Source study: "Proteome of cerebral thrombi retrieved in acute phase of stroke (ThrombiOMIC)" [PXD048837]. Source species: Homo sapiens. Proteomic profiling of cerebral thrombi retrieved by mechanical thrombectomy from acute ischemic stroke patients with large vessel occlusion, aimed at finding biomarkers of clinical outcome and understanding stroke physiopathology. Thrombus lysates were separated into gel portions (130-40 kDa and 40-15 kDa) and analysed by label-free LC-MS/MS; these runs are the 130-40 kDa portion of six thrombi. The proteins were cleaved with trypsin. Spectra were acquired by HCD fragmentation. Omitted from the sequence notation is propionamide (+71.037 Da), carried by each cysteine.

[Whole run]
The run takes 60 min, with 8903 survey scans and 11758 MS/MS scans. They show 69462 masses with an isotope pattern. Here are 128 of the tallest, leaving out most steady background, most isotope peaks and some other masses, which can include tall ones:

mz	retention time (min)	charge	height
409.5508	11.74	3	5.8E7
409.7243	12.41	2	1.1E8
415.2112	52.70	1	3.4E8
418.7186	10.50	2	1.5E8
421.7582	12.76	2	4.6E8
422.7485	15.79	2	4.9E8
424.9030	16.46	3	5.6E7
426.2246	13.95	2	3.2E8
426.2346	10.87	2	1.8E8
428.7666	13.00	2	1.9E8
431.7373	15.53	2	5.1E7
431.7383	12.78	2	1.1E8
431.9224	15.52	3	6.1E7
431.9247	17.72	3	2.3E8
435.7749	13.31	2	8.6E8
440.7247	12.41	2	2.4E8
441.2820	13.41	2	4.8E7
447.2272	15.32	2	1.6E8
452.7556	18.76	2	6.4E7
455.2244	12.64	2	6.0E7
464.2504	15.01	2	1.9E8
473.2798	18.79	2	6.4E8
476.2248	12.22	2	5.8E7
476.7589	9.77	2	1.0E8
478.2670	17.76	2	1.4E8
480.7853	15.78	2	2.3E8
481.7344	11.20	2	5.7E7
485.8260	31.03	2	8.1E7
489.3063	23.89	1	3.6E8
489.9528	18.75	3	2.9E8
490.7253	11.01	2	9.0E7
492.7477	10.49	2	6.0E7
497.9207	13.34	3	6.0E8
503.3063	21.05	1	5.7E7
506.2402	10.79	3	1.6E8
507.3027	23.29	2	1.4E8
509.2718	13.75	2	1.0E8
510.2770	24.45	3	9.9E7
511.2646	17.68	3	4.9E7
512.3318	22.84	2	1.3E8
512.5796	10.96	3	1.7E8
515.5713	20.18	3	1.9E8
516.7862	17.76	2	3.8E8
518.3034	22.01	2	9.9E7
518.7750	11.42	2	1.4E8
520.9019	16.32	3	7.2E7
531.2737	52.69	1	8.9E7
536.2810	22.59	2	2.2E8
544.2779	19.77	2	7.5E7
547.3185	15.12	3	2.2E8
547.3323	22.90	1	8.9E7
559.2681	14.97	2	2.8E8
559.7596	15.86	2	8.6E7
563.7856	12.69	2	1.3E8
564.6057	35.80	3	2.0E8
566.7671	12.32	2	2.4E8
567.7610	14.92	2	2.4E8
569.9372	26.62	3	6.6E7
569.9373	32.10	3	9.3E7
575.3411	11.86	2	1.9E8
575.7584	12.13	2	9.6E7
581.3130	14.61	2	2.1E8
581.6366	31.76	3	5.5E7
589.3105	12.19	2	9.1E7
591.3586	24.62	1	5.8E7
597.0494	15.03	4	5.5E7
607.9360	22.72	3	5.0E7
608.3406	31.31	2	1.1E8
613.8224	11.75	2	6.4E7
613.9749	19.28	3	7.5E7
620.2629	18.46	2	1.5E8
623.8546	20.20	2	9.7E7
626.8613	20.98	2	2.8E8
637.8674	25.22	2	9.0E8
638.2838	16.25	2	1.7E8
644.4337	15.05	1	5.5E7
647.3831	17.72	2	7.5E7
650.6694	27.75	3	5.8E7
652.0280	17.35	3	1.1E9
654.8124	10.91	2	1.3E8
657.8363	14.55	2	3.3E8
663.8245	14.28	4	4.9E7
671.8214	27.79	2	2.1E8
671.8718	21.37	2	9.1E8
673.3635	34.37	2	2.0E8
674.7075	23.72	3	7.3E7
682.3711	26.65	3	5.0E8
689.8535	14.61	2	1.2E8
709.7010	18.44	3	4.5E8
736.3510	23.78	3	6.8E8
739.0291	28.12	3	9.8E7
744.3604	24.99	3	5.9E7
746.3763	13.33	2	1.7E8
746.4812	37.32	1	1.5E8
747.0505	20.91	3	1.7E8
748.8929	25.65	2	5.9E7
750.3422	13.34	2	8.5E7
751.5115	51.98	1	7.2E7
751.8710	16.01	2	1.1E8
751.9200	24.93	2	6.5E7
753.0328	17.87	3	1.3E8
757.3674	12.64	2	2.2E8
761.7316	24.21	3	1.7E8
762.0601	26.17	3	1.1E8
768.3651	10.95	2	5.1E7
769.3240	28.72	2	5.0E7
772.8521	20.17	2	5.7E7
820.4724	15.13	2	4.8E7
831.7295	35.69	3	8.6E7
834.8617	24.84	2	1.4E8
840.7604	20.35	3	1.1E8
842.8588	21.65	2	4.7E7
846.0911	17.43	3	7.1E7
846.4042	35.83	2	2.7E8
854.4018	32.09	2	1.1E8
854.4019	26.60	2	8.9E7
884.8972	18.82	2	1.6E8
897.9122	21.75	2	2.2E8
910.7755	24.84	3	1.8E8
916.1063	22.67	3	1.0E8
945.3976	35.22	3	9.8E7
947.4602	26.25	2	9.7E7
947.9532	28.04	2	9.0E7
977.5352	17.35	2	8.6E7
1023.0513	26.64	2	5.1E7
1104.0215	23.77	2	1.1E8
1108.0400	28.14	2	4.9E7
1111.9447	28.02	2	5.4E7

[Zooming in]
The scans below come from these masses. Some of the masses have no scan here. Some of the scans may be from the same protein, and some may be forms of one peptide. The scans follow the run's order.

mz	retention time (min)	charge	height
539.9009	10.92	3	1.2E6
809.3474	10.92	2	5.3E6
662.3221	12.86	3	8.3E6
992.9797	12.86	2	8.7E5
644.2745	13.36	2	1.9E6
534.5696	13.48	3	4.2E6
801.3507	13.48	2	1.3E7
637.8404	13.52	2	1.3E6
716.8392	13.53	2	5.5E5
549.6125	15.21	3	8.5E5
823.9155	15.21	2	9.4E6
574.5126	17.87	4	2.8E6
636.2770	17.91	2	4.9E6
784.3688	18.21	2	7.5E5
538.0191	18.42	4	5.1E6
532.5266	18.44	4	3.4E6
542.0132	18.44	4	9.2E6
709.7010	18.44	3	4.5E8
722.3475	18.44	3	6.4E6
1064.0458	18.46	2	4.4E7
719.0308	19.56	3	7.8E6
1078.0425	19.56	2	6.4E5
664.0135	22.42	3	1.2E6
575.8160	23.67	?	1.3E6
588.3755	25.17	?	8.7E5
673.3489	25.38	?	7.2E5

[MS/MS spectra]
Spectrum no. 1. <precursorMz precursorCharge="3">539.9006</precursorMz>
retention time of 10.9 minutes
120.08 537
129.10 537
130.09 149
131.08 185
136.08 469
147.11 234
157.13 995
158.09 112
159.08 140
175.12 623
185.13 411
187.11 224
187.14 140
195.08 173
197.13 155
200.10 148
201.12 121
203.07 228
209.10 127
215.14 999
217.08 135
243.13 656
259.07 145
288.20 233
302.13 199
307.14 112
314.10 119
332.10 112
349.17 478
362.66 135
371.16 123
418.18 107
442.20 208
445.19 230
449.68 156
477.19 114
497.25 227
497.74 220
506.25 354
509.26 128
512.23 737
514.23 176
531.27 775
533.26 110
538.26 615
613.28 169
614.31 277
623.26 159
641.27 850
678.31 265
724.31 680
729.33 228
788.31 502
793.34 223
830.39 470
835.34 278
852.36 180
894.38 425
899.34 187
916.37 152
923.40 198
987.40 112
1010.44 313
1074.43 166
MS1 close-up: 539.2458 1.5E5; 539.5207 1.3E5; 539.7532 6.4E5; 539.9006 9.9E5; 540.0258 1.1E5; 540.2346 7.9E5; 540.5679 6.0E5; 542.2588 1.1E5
Matched peaks:
* 215.14 = a2
* 641.27 = y4
* 512.23 = y3
* 724.31 = y5-CH4SO
* 243.13 = b2
* 175.12 = y1
* 788.31 = y5
* 349.17 = y2
* 830.39 = b8
* 136.08 = imm. Y
* 1010.44 = y8-CH4SO
* 445.19 = b4
* 302.13 = internal SDV
* 923.40 = y7-CH4SO
* 899.34 = y6-NH3
* 852.36 = y6-CH4SO
* 613.28 = b6-H2O
* 1074.43 = y8
* 623.26 = y4-H2O
* 449.68 = y6-H2O^2
* 916.37 = y6
* 987.40 = y7
* 158.09 = y1-NH3
Plausible peptides:
1. LESDVSAQM(ox)EYCR (99%)
Protein: Fibrinogen beta chain (FGB, P02675)
Likely interfering peptide: ALTDM(ox)PQMR, charge 2, m/z 539.75; its peaks: b2 185.13, y4 531.27, y5 678.31, y6 793.34, y7 894.38

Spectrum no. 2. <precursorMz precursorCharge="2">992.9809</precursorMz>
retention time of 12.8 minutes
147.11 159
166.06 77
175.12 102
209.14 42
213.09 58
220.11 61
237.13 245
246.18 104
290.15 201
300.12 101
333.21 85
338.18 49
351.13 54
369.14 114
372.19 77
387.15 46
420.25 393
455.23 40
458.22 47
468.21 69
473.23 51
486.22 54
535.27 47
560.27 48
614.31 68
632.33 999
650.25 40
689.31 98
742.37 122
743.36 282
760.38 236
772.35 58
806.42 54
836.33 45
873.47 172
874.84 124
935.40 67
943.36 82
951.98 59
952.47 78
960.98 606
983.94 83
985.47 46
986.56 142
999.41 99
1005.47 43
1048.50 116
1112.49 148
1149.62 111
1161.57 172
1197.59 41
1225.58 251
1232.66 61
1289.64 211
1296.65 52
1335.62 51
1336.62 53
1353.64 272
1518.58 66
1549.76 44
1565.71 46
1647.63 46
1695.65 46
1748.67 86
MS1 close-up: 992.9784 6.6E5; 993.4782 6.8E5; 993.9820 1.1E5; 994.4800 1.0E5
Matched peaks:
* 632.33 = y6
* 960.98 = p-CH4SO^2
* 420.25 = y4
* 743.36 = y7-NH3
* 1353.64 = b12
* 1225.58 = b11
* 760.38 = y7
* 1289.64 = b12-CH4SO
* 1161.57 = b11-CH4SO
* 873.47 = y8
* 147.11 = y1
* 1112.49 = b10
* 986.56 = y9
* 742.37 = y7-H2O
* 1048.50 = b10-CH4SO
* 1149.62 = y10
* 246.18 = y2
* 300.12 = internal PDS
* 999.41 = b9
* 689.31 = b7
* 333.21 = y3
* 372.19 = b4
* 614.31 = y6-H2O
* 1232.66 = y11-CH4SO
* 213.09 = internal PD
* 772.35 = b8-CH4SO
* 486.22 = internal PDSSV
* 1336.62 = b12-H2O 13C
* 1296.65 = y11
* 473.23 = b5
* 1335.62 = b12-H2O
* 560.27 = b6
* 535.27 = y5
* 1565.71 = b14
* 387.15 = internal PDSS
* 455.23 = b5-H2O
Plausible peptides:
1. KGGETSEM(ox)YLIQPDSSVK (99%)
Protein: Fibrinogen beta chain (FGB, P02675)

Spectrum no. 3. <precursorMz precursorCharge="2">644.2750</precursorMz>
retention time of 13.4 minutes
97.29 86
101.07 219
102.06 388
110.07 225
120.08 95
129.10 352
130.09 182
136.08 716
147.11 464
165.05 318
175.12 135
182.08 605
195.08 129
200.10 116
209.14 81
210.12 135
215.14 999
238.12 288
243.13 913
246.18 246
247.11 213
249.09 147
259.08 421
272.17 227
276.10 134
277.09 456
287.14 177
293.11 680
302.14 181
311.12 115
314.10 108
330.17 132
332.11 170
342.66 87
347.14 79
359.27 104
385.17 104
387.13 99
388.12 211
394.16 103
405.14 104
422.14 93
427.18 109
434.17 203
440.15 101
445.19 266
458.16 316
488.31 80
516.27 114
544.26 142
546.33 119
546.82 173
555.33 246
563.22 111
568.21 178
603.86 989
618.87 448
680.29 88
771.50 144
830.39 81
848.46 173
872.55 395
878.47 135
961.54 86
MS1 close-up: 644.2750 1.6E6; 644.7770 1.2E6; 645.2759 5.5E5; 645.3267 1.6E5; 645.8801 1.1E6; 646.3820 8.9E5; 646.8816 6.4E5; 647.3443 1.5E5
Against scan 1, this peptide measures about 330.14 Da lighter. Recurring here: that scan's b2, b4 and b8. Moved by the same mass: that scan's y3 to 182.08 (y1 here), y4 to 311.12 (y2 here), y5 to 458.16 (y3 here).
Matched peaks:
* 215.14 = a2
* 243.13 = b2
* 136.08 = imm. Y
* 293.11 = y2-H2O
* 182.08 = y1
* 102.06 = imm. E
* 458.16 = y3
* 445.19 = b4
* 101.07 = imm. Q
* 434.17 = internal SAQM(ox)
* 302.14 = internal SDV
* 568.21 = y4-H2O
* 287.14 = internal SAQ
* 332.11 = internal ESD
* 544.26 = b5
* 330.17 = b3
* 311.12 = y2
* 516.27 = a5
* 427.18 = b4-H2O
* 314.10 = internal ESD-H2O
* 405.14 = internal QM(ox)E
* 394.16 = y3-CH4SO
* 440.15 = y3-H2O
* 387.13 = internal QM(ox)E-H2O
* 680.29 = y6-CH4SO
* 830.39 = b8
* 347.14 = internal AQM(ox)
Plausible peptides:
1. LESDVSAQM(ox)EY (99%)
Protein: Fibrinogen beta chain (FGB, P02675)

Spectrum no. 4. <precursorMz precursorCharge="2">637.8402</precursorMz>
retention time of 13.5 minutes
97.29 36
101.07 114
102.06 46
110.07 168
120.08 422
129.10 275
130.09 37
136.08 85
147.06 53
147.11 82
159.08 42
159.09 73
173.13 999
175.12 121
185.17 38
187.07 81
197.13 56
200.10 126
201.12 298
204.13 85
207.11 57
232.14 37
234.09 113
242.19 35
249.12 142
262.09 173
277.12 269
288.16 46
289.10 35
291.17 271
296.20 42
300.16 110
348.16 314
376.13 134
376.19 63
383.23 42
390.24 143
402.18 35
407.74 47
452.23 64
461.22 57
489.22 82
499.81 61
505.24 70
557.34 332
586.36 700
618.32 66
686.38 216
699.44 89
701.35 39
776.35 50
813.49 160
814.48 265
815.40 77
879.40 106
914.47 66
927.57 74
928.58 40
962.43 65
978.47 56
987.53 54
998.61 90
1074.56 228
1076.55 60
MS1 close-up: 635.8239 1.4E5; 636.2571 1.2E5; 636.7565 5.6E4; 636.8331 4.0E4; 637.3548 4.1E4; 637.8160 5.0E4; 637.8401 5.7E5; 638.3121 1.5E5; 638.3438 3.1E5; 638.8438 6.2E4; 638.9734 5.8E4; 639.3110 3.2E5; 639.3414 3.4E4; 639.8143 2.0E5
Matched peaks:
* 173.13 = a2
* 586.36 = y6
* 201.12 = b2
* 129.10 = y1-H2O
* 291.17 = y3
* 1074.56 = y10
* 813.49 = y8
* 390.24 = y4
* 376.13 = internal SCN
* 699.44 = y7
* 204.13 = y2
* 489.22 = internal SCNI
* 147.11 = y1
* 987.53 = y9
* 288.16 = b3
* 296.20 = internal PVV
* 383.23 = internal PVVS
* 130.09 = y1-NH3
* 402.18 = internal CNI
Plausible peptides:
1. TVSCNIPVVSGK (99%)
Protein: Fibrinogen beta chain (FGB, P02675)

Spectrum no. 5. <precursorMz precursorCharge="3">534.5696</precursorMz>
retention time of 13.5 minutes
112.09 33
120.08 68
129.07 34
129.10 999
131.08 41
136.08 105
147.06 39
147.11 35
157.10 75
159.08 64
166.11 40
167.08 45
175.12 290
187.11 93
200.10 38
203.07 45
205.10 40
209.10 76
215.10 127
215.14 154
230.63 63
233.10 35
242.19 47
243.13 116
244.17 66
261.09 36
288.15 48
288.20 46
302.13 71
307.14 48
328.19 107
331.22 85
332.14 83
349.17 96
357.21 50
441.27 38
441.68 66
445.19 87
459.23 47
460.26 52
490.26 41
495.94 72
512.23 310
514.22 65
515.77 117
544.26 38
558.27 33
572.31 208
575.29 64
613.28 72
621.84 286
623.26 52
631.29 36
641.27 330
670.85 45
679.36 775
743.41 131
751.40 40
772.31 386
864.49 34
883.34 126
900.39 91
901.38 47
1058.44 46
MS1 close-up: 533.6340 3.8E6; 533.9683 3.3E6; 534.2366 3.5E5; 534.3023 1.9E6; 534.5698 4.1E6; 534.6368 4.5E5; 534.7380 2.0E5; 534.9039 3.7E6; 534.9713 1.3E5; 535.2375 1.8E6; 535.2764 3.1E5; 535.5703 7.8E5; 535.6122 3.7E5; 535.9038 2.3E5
Relative to scan 1, this peptide measures about 15.99 Da lighter. The peaks in common include that scan's b2, b4, y1, y2, y3 and y4. Moved by the same mass: scan 1's y5 to 772.31, y8 to 1058.44.
Matched peaks:
* 772.31 = y5
* 641.27 = y4
* 512.23 = y3
* 175.12 = y1
* 215.14 = a2
* 883.34 = y6-NH3
* 243.13 = b2
* 136.08 = imm. Y
* 349.17 = y2
* 445.19 = b4
* 332.14 = y2-NH3
* 613.28 = b6-H2O
* 302.13 = internal SDV
* 441.68 = y6-H2O^2
* 623.26 = y4-H2O
* 1058.44 = y8
* 544.26 = b5
* 631.29 = b6
* 112.09 = imm. R-NH3
Plausible peptides:
1. LESDVSAQMEYCR (99%)
Protein: Fibrinogen beta chain (FGB, P02675)

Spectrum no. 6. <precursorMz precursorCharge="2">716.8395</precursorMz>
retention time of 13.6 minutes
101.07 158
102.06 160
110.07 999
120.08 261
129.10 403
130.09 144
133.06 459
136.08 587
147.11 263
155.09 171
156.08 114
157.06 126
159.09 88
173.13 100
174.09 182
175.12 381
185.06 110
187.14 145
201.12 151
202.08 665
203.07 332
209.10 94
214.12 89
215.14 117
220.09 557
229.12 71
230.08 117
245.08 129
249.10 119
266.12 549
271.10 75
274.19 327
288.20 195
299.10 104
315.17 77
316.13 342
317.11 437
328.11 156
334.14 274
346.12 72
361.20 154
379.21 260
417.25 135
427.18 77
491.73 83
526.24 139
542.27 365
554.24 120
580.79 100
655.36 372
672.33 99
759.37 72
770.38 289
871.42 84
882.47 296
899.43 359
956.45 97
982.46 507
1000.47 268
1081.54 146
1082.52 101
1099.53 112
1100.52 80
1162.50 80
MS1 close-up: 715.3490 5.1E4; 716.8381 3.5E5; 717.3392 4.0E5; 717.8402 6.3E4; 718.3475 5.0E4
Matched peaks:
* 110.07 = imm. H
* 202.08 = y2-H2O
* 136.08 = imm. Y
* 220.09 = y2
* 266.12 = b2
* 982.46 = b8-H2O
* 133.06 = y1
* 317.11 = y3-NH3
* 655.36 = b5
* 542.27 = b4
* 899.43 = b7
* 316.13 = y3-H2O
* 203.07 = y2-NH3
* 770.38 = b6
* 334.14 = y3
* 1000.47 = b8
* 379.21 = b3
* 102.06 = imm. E
* 101.07 = imm. Q
* 328.11 = internal DET-H2O
* 361.20 = b3-H2O
* 201.12 = internal TV
* 1081.54 = b9-H2O
* 245.08 = internal DE
* 249.10 = b2-NH3
* 1099.53 = b9
* 1082.52 = b9-NH3
* 173.13 = internal TV-CO
* 214.12 = internal VN
* 491.73 = b8-H2O^2
* 315.17 = internal TVN
* 346.12 = internal DET
* 229.12 = internal ID
Plausible peptides:
1. HQLYIDETVNSN (99%)
Protein: Fibrinogen beta chain (FGB, P02675)

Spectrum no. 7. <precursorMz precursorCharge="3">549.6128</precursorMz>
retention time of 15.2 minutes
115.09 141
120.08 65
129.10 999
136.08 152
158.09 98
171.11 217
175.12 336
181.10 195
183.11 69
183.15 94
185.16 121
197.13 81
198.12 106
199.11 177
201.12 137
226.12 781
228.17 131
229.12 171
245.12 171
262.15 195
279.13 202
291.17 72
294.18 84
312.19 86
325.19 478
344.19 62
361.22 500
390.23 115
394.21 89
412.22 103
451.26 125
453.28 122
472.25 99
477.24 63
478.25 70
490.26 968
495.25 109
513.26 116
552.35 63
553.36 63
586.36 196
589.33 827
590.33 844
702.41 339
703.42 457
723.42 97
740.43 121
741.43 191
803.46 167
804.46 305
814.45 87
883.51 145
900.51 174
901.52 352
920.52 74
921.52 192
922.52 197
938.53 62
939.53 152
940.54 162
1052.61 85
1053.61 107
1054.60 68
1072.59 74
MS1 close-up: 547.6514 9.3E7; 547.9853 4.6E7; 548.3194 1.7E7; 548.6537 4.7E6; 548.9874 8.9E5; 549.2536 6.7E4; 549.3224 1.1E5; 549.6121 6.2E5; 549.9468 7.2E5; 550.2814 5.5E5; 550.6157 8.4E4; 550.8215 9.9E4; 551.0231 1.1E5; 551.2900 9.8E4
Against scan 4, the neutral mass is about 372.15 Da heavier. The peaks in common include that scan's y3, y4 and y6.
Matched peaks:
* 129.10 = y1-H2O
* 171.11 = a2
* 586.36 = y6
* 181.10 = b2-H2O
* 199.11 = b2
* 390.23 = y4
* 291.17 = y3
Plausible peptides:
1. TPCTVSCNIPVVSGK (90%)
Protein: Fibrinogen beta chain (FGB, P02675)

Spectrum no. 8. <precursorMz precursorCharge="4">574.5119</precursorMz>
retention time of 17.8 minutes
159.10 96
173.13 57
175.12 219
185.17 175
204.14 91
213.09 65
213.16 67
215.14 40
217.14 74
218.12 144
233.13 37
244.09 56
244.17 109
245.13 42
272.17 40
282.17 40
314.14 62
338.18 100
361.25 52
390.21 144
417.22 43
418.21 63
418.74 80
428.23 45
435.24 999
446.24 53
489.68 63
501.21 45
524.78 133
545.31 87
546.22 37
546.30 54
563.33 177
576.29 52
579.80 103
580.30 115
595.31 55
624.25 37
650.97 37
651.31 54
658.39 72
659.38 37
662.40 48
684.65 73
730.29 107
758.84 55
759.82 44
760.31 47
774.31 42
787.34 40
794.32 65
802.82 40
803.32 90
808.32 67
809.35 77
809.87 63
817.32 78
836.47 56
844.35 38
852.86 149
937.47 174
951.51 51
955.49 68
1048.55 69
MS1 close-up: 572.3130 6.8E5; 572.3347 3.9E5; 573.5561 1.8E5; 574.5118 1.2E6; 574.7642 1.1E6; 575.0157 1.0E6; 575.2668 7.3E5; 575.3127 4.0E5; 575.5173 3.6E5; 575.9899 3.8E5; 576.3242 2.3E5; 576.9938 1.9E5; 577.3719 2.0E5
Matched peaks:
* 435.24 = y3
* 563.33 = y4
* 218.12 = y3^2
* 524.78 = y9^2
* 580.30 = y10-NH3^2
* 579.80 = y10-H2O^2
* 338.18 = y2
* 418.74 = y7^2
* 684.65 = y17^3
* 1048.55 = y9
* 213.09 = internal PD
* 418.21 = y3-NH3
* 244.09 = b3
* 836.47 = y7
* 651.31 = y16^3 13C
* 546.30 = y4-NH3
* 662.40 = y5
* 417.22 = y3-H2O
* 282.17 = y4^2
* 650.97 = y16^3
Plausible peptides:
1. GGETSEMYLIQPDSSVKPYR with a calcium ion in place of two protons (+37.947 Da) (unlocalised) (40%)
Protein: Fibrinogen beta chain (FGB, P02675), if the peptide is right

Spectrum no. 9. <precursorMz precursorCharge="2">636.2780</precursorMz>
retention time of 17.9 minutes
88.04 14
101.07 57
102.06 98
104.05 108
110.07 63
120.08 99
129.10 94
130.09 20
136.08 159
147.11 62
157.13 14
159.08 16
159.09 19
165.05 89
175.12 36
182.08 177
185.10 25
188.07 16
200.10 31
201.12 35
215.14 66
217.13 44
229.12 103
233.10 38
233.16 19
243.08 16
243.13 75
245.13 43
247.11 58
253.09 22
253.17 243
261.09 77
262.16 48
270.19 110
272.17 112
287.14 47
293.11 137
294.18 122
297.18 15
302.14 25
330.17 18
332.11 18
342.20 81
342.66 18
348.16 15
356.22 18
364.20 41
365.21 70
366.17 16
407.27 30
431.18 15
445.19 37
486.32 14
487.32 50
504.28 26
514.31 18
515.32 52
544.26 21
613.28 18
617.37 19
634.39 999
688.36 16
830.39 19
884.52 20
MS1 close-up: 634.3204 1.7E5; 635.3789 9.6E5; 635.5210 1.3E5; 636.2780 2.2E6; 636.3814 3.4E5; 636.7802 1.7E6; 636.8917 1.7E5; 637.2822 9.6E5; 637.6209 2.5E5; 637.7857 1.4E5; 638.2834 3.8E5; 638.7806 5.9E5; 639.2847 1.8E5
Against scan 3, the neutral mass is about 15.99 Da lighter. Recurring here: that scan's b2, b3, b4, b5, b8 and y1.
Matched peaks:
* 182.08 = y1
* 136.08 = imm. Y
* 293.11 = y2-H2O
* 104.05 = imm. M
* 102.06 = imm. E
* 243.13 = b2
* 215.14 = a2
* 101.07 = imm. Q
* 445.19 = b4
* 544.26 = b5
* 830.39 = b8
* 613.28 = b6-H2O
* 330.17 = b3
* 88.04 = imm. D
Plausible peptides:
1. LESDVSAQMEY (90%)
Protein: Fibrinogen beta chain (FGB, P02675)

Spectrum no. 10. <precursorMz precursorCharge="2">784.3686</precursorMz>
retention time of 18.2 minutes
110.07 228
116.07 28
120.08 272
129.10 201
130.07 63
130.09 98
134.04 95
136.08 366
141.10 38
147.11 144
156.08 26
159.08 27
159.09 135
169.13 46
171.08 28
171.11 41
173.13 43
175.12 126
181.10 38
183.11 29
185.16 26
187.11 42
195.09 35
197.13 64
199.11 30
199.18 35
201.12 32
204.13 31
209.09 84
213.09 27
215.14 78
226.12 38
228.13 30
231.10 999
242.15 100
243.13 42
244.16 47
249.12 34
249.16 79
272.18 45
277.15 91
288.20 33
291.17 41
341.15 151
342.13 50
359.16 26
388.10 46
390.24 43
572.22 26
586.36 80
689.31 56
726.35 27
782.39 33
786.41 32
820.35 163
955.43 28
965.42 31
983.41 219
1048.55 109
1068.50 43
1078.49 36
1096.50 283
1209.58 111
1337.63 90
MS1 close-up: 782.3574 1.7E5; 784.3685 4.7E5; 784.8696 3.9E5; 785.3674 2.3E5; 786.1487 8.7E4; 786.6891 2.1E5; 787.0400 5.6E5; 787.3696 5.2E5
Matched peaks:
* 231.10 = y2
* 136.08 = imm. Y
* 1096.50 = b10
* 983.41 = b9
* 820.35 = b8
* 341.15 = y3-H2O
* 1209.58 = b11
* 242.15 = internal IQ
* 134.04 = y1
* 277.15 = internal YL
* 1337.63 = b12
* 249.16 = internal YL-CO
* 689.31 = b7
* 342.13 = y3-NH3
* 1068.50 = a10
* 390.24 = internal YLI
* 226.12 = b3-NH3
* 1078.49 = b10-H2O
* 213.09 = y2-H2O
* 359.16 = y3
Plausible peptides:
1. KGGETSEMYLIQPD (99%)
Protein: Fibrinogen beta chain (FGB, P02675)

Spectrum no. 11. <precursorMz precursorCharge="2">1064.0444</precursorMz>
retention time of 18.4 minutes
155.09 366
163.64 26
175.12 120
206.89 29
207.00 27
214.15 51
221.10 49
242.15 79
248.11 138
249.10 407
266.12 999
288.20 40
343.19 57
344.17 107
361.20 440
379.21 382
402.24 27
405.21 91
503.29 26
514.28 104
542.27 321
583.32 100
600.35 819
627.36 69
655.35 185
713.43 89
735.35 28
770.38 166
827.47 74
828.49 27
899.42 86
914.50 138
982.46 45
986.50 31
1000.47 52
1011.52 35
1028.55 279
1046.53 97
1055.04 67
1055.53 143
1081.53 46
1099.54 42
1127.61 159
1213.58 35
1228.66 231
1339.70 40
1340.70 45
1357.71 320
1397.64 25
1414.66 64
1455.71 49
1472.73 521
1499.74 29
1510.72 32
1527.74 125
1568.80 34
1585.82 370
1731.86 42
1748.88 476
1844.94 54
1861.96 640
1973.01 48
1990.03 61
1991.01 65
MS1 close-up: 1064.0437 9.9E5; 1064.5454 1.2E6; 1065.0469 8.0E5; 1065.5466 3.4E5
Relative to scan 6, this peptide measures about 694.41 Da heavier. Shared peaks include that scan's b2, b3, b4, b5, b6, b7, b8 and b9. Moved by the same mass: that scan's y1 to 827.47 (y7 here), y2 to 914.50 (y8 here), y3 to 1028.55 (y9 here).
Matched peaks:
* 266.12 = b2
* 600.35 = y5
* 1861.96 = y16
* 1472.73 = y13
* 1748.88 = y15
* 361.20 = b3-H2O
* 249.10 = b2-NH3
* 379.21 = b3
* 1585.82 = y14
* 542.27 = b4
* 1357.71 = y12
* 1028.55 = y9
* 1228.66 = y11
* 655.35 = b5
* 770.38 = b6
* 1127.61 = y10
* 1055.53 = p-NH3^2
* 248.11 = b2-H2O
* 914.50 = y8
* 1527.74 = b13
* 175.12 = y1
* 514.28 = a4
* 583.32 = y5-NH3
* 405.21 = internal QLY
* 713.43 = y6
* 899.42 = b7
* 242.15 = internal QL
* 827.47 = y7
* 627.36 = a5
* 1055.04 = p-H2O^2
* 1414.66 = b12
* 1990.03 = y17
* 1844.94 = y16-NH3
* 1000.47 = b8
* 214.15 = internal QL-CO
* 1455.71 = y13-NH3
* 1973.01 = y17-NH3
* 1081.53 = b9-H2O
* 982.46 = b8-H2O
* 1340.70 = y12-H2O 13C
* 1099.54 = b9
* 1731.86 = y15-NH3
* 288.20 = y2
* 1339.70 = y12-H2O
* 1011.52 = y9-NH3
* 1213.58 = b10
* 1568.80 = y14-NH3
* 1510.72 = b13-NH3
* 1499.74 = a13
* 402.24 = y3
* 503.29 = y4
* 1397.64 = b12-NH3
Plausible peptides:
1. HQLYIDETVNSNIPTNLR (99%)
Protein: Fibrinogen beta chain (FGB, P02675)

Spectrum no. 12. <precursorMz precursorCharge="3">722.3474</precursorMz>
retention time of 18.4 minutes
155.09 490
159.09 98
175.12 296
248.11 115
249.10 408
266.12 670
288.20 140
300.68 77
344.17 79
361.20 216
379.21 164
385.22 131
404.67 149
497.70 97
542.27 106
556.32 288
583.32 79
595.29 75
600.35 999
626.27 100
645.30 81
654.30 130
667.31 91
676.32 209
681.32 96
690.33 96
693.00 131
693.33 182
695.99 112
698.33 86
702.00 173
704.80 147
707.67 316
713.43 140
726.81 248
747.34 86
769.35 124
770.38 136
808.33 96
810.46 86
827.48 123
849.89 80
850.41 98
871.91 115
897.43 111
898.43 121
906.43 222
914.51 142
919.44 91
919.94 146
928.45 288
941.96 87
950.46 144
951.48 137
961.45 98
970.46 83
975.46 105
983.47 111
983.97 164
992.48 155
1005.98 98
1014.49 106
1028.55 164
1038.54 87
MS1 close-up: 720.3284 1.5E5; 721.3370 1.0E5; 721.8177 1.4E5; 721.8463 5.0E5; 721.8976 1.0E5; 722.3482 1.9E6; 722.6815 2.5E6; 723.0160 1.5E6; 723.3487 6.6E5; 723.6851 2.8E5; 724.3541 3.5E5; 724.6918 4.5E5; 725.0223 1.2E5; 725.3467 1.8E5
Relative to scan 11, this peptide measures about 37.95 Da heavier. The peaks in common include that scan's b6, y1, y2, y5, y6, y7, y8 and y9.
Matched peaks:
* 600.35 = y5
* 266.12 = b2
* 249.10 = b2-NH3
* 175.12 = y1
* 726.81 = b12^2
* 361.20 = b3-H2O
* 379.21 = b3
* 1028.55 = y9
* 950.46 = y16^2
* 914.51 = y8
* 713.43 = y6
* 288.20 = y2
* 770.38 = b6
* 385.22 = y3-NH3
* 827.48 = y7
* 248.11 = b2-H2O
* 1014.49 = y17^2
* 542.27 = b4
* 626.27 = b10^2
* 1005.98 = y17-NH3^2
* 941.96 = y16-NH3^2
* 747.34 = y13-NH3^2
* 698.33 = y12^2
* 583.32 = y5-NH3
* 300.68 = y5^2
Plausible peptides:
1. HQLYIDETVNSNIPTNLR with a calcium ion in place of two protons (+37.947 Da); the site is not settled (90%)
Protein: Fibrinogen beta chain (FGB, P02675)

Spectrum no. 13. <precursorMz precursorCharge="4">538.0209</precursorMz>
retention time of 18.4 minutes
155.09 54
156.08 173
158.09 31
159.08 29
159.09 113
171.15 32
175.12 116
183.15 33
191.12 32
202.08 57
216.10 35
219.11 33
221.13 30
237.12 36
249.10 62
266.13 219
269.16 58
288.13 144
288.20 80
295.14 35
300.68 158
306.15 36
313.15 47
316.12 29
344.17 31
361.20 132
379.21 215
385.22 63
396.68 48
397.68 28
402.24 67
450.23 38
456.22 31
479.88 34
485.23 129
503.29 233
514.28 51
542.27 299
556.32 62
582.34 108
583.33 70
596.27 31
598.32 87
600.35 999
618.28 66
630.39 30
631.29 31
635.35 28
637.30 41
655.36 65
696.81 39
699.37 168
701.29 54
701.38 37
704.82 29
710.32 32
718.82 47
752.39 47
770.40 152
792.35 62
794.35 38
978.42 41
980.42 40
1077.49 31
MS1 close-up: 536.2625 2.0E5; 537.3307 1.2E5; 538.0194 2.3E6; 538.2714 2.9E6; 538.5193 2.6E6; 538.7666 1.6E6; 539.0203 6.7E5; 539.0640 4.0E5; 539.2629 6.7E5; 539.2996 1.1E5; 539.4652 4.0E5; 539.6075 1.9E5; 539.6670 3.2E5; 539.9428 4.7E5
Compared with scan 11, the neutral mass is about 21.98 Da heavier. The peaks in common include that scan's b3, b4, b5, y1, y2, y3, y4 and y5.
Matched peaks:
* 600.35 = y5
* 542.27 = b4
* 503.29 = y4
* 266.13 = b2
* 379.21 = b3
* 300.68 = y5^2
* 361.20 = b3-H2O
* 175.12 = y1
* 582.34 = y5-H2O
* 288.20 = y2
* 402.24 = y3
* 655.36 = b5
* 385.22 = y3-NH3
* 249.10 = b2-NH3
* 202.08 = internal NS
* 514.28 = a4
* 313.15 = internal PTN
* 718.82 = b12^2
* 216.10 = internal TN
* 295.14 = internal PTN-H2O
* 710.32 = b12-NH3^2
* 158.09 = y1-NH3
* 316.12 = internal NSN
Plausible peptides:
1. HQLYIDETVNSNIPTNLR and a sodium ion in place of a proton (+21.982 Da), position not fixed by the fragments (90%)
Protein: Fibrinogen beta chain (FGB, P02675)

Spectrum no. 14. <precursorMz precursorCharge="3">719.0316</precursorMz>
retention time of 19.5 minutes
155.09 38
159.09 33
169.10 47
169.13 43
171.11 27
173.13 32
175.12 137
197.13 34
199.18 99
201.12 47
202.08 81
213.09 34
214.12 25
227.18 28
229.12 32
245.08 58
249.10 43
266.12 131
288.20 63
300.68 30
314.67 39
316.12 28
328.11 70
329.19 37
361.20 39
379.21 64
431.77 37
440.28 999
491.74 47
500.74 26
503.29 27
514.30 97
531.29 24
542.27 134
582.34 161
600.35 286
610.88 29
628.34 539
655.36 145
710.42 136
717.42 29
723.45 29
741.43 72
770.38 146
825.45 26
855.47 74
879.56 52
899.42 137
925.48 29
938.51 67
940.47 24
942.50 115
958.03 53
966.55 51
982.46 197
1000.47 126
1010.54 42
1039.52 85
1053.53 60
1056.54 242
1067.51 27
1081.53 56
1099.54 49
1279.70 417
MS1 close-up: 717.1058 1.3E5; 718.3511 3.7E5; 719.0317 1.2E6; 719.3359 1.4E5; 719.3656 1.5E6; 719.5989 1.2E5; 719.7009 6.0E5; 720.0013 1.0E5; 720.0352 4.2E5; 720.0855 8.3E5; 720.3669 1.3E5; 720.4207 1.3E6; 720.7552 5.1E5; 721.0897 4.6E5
Against scan 11, this peptide measures about 28.00 Da heavier. Shared peaks include that scan's b4, b5, b6, b7, b8, b9, y1 and y2. Shifted by that mass: scan 11's y4 to 531.29, y5 to 628.34, y6 to 741.43, y7 to 855.47, y8 to 942.50.
Matched peaks:
* 628.34 = y5
* 1056.54 = y9
* 982.46 = b8-H2O
* 770.38 = b6
* 655.36 = b5
* 899.42 = b7
* 175.12 = y1
* 542.27 = b4
* 266.12 = b2
* 1000.47 = b8
* 942.50 = y8
* 1039.52 = y9-NH3
* 202.08 = internal NS
* 855.47 = y7
* 741.43 = y6
* 379.21 = b3
* 288.20 = y2
* 245.08 = internal DE
* 1081.53 = b9-H2O
* 1099.54 = b9
* 491.74 = b8-H2O^2
* 201.12 = internal TV
* 249.10 = b2-NH3
* 361.20 = b3-H2O
* 314.67 = y5^2
* 229.12 = internal ID
* 173.13 = internal TV-CO
* 925.48 = y8-NH3
* 316.12 = internal NSN
* 500.74 = b8^2
* 214.12 = internal VN
* 531.29 = y4
Plausible peptides:
1. HQLYIDETVNSNIPT(fo)NLR (80%)
Protein: Fibrinogen beta chain (FGB, P02675), if the peptide is right

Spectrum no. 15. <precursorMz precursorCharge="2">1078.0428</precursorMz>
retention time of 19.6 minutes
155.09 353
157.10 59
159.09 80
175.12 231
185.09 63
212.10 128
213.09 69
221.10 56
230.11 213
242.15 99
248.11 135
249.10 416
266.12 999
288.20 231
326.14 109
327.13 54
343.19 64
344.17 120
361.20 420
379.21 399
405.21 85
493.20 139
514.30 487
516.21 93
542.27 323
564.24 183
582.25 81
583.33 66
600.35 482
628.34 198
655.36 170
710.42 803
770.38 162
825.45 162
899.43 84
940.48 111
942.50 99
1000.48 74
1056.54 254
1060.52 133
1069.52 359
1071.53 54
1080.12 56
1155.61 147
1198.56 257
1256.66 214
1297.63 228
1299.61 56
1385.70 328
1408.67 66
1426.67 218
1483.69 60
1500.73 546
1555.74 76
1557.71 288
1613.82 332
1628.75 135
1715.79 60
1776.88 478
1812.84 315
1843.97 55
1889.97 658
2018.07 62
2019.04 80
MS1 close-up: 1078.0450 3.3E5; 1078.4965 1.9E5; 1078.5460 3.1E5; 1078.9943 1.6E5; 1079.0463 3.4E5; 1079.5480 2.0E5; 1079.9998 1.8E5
Relative to scan 11, this peptide measures about 28.00 Da heavier. Recurring here: that scan's b4, b5, b6, b7, b8, y1, y2 and y5. Shifted by that mass: that scan's b13 to 1555.74, y8 to 942.50, y9 to 1056.54, y10 to 1155.61, y11 to 1256.66.
Matched peaks:
* 266.12 = b2
* 1889.97 = y16
* 1500.73 = y13
* 600.35 = y5
* 1776.88 = y15
* 361.20 = b3-H2O
* 249.10 = b2-NH3
* 379.21 = b3
* 1613.82 = y14
* 1385.70 = y12
* 542.27 = b4
* 1056.54 = y9
* 175.12 = y1
* 288.20 = y2
* 1256.66 = y11
* 655.36 = b5
* 770.38 = b6
* 1155.61 = y10
* 248.11 = b2-H2O
* 942.50 = y8
* 242.15 = internal QL
* 405.21 = internal QLY
* 899.43 = b7
* 1555.74 = b13
* 1000.48 = b8
* 1483.69 = y13-NH3
Plausible peptides:
1. HQLYIDETVNS(fo)NIPTNLR (85%)
Protein: Fibrinogen beta chain (FGB, P02675)

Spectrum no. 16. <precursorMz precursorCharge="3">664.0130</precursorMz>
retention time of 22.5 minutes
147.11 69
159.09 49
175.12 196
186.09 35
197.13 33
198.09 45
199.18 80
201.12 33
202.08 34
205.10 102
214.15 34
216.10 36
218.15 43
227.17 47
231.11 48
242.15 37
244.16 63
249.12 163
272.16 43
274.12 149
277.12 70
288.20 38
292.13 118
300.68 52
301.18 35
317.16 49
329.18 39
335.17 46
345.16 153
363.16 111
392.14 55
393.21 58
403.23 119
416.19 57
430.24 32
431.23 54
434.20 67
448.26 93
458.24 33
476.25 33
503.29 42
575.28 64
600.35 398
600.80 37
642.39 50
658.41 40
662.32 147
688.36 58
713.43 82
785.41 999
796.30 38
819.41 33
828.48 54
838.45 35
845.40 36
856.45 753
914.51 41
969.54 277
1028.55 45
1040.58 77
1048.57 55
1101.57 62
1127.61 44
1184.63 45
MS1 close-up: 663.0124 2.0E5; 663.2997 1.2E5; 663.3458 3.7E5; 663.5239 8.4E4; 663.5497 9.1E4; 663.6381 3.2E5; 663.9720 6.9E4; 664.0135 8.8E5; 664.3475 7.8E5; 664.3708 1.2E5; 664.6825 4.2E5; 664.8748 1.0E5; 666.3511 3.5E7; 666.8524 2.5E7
Relative to scan 11, the neutral mass is about 137.06 Da lighter. The peaks in common include that scan's y1, y2, y4, y5, y6, y8, y9 and y10. Moved by the same mass: that scan's b3 to 242.15 (b2 here).
Matched peaks:
* 600.35 = y5
* 175.12 = y1
* 713.43 = y6
* 300.68 = y5^2
* 1028.55 = y9
* 1127.61 = y10
* 503.29 = y4
* 914.51 = y8
* 288.20 = y2
* 242.15 = b2
* 845.40 = b7-H2O
* 214.15 = a2
Plausible peptides:
1. QLYIDETVNSNIPTNLR (99%)
Protein: Fibrinogen beta chain (FGB, P02675)

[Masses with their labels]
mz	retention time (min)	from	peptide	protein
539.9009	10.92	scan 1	LESDVSAQM(ox)EYCR	FGB
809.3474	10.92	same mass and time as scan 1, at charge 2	LESDVSAQM(ox)EYCR	FGB
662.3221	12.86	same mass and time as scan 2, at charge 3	KGGETSEM(ox)YLIQPDSSVK	FGB
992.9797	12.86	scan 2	KGGETSEM(ox)YLIQPDSSVK	FGB
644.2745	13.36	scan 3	LESDVSAQM(ox)EY	FGB
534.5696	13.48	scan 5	LESDVSAQMEYCR	FGB
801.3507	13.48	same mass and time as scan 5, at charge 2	LESDVSAQMEYCR	FGB
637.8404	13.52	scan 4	TVSCNIPVVSGK	FGB
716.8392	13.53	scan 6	HQLYIDETVNSN	FGB
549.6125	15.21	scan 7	TPCTVSCNIPVVSGK	FGB
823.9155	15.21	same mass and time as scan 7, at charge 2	TPCTVSCNIPVVSGK	FGB
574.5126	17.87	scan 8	GGETSEMYLIQPDSSVKPYR and a calcium ion in place of two protons (+37.947 Da), position not fixed by the fragments (only a guess)	FGB, if the peptide is right
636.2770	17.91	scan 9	LESDVSAQMEY	FGB
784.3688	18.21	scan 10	KGGETSEMYLIQPD	FGB
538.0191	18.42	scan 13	HQLYIDETVNSNIPTNLR + a sodium ion in place of a proton (+21.982 Da) (site open)	FGB
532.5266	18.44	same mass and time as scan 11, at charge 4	HQLYIDETVNSNIPTNLR	FGB
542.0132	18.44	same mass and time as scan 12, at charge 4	HQLYIDETVNSNIPTNLR plus a calcium ion in place of two protons (+37.947 Da), site not determined	FGB
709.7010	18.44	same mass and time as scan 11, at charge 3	HQLYIDETVNSNIPTNLR	FGB
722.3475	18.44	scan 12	HQLYIDETVNSNIPTNLR plus a calcium ion in place of two protons (+37.947 Da), site not determined	FGB
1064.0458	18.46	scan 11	HQLYIDETVNSNIPTNLR	FGB
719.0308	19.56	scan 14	HQLYIDETVNSNIPT(fo)NLR (uncertain)	FGB, if the peptide is right
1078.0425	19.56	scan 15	HQLYIDETVNS(fo)NIPTNLR	FGB
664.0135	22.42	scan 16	QLYIDETVNSNIPTNLR	FGB
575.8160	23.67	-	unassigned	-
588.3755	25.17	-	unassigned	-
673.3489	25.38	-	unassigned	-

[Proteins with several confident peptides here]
- Scans 1, 2, 3, 4, 5, 6, 7, 9, 10, 11, 12, 13, 15 and 16: 9 peptides of Fibrinogen beta chain (FGB, P02675). These scans cover residues 179-196, 212-239 and 247-264 of its 491 residues. Scans 8 and 14 may belong here too.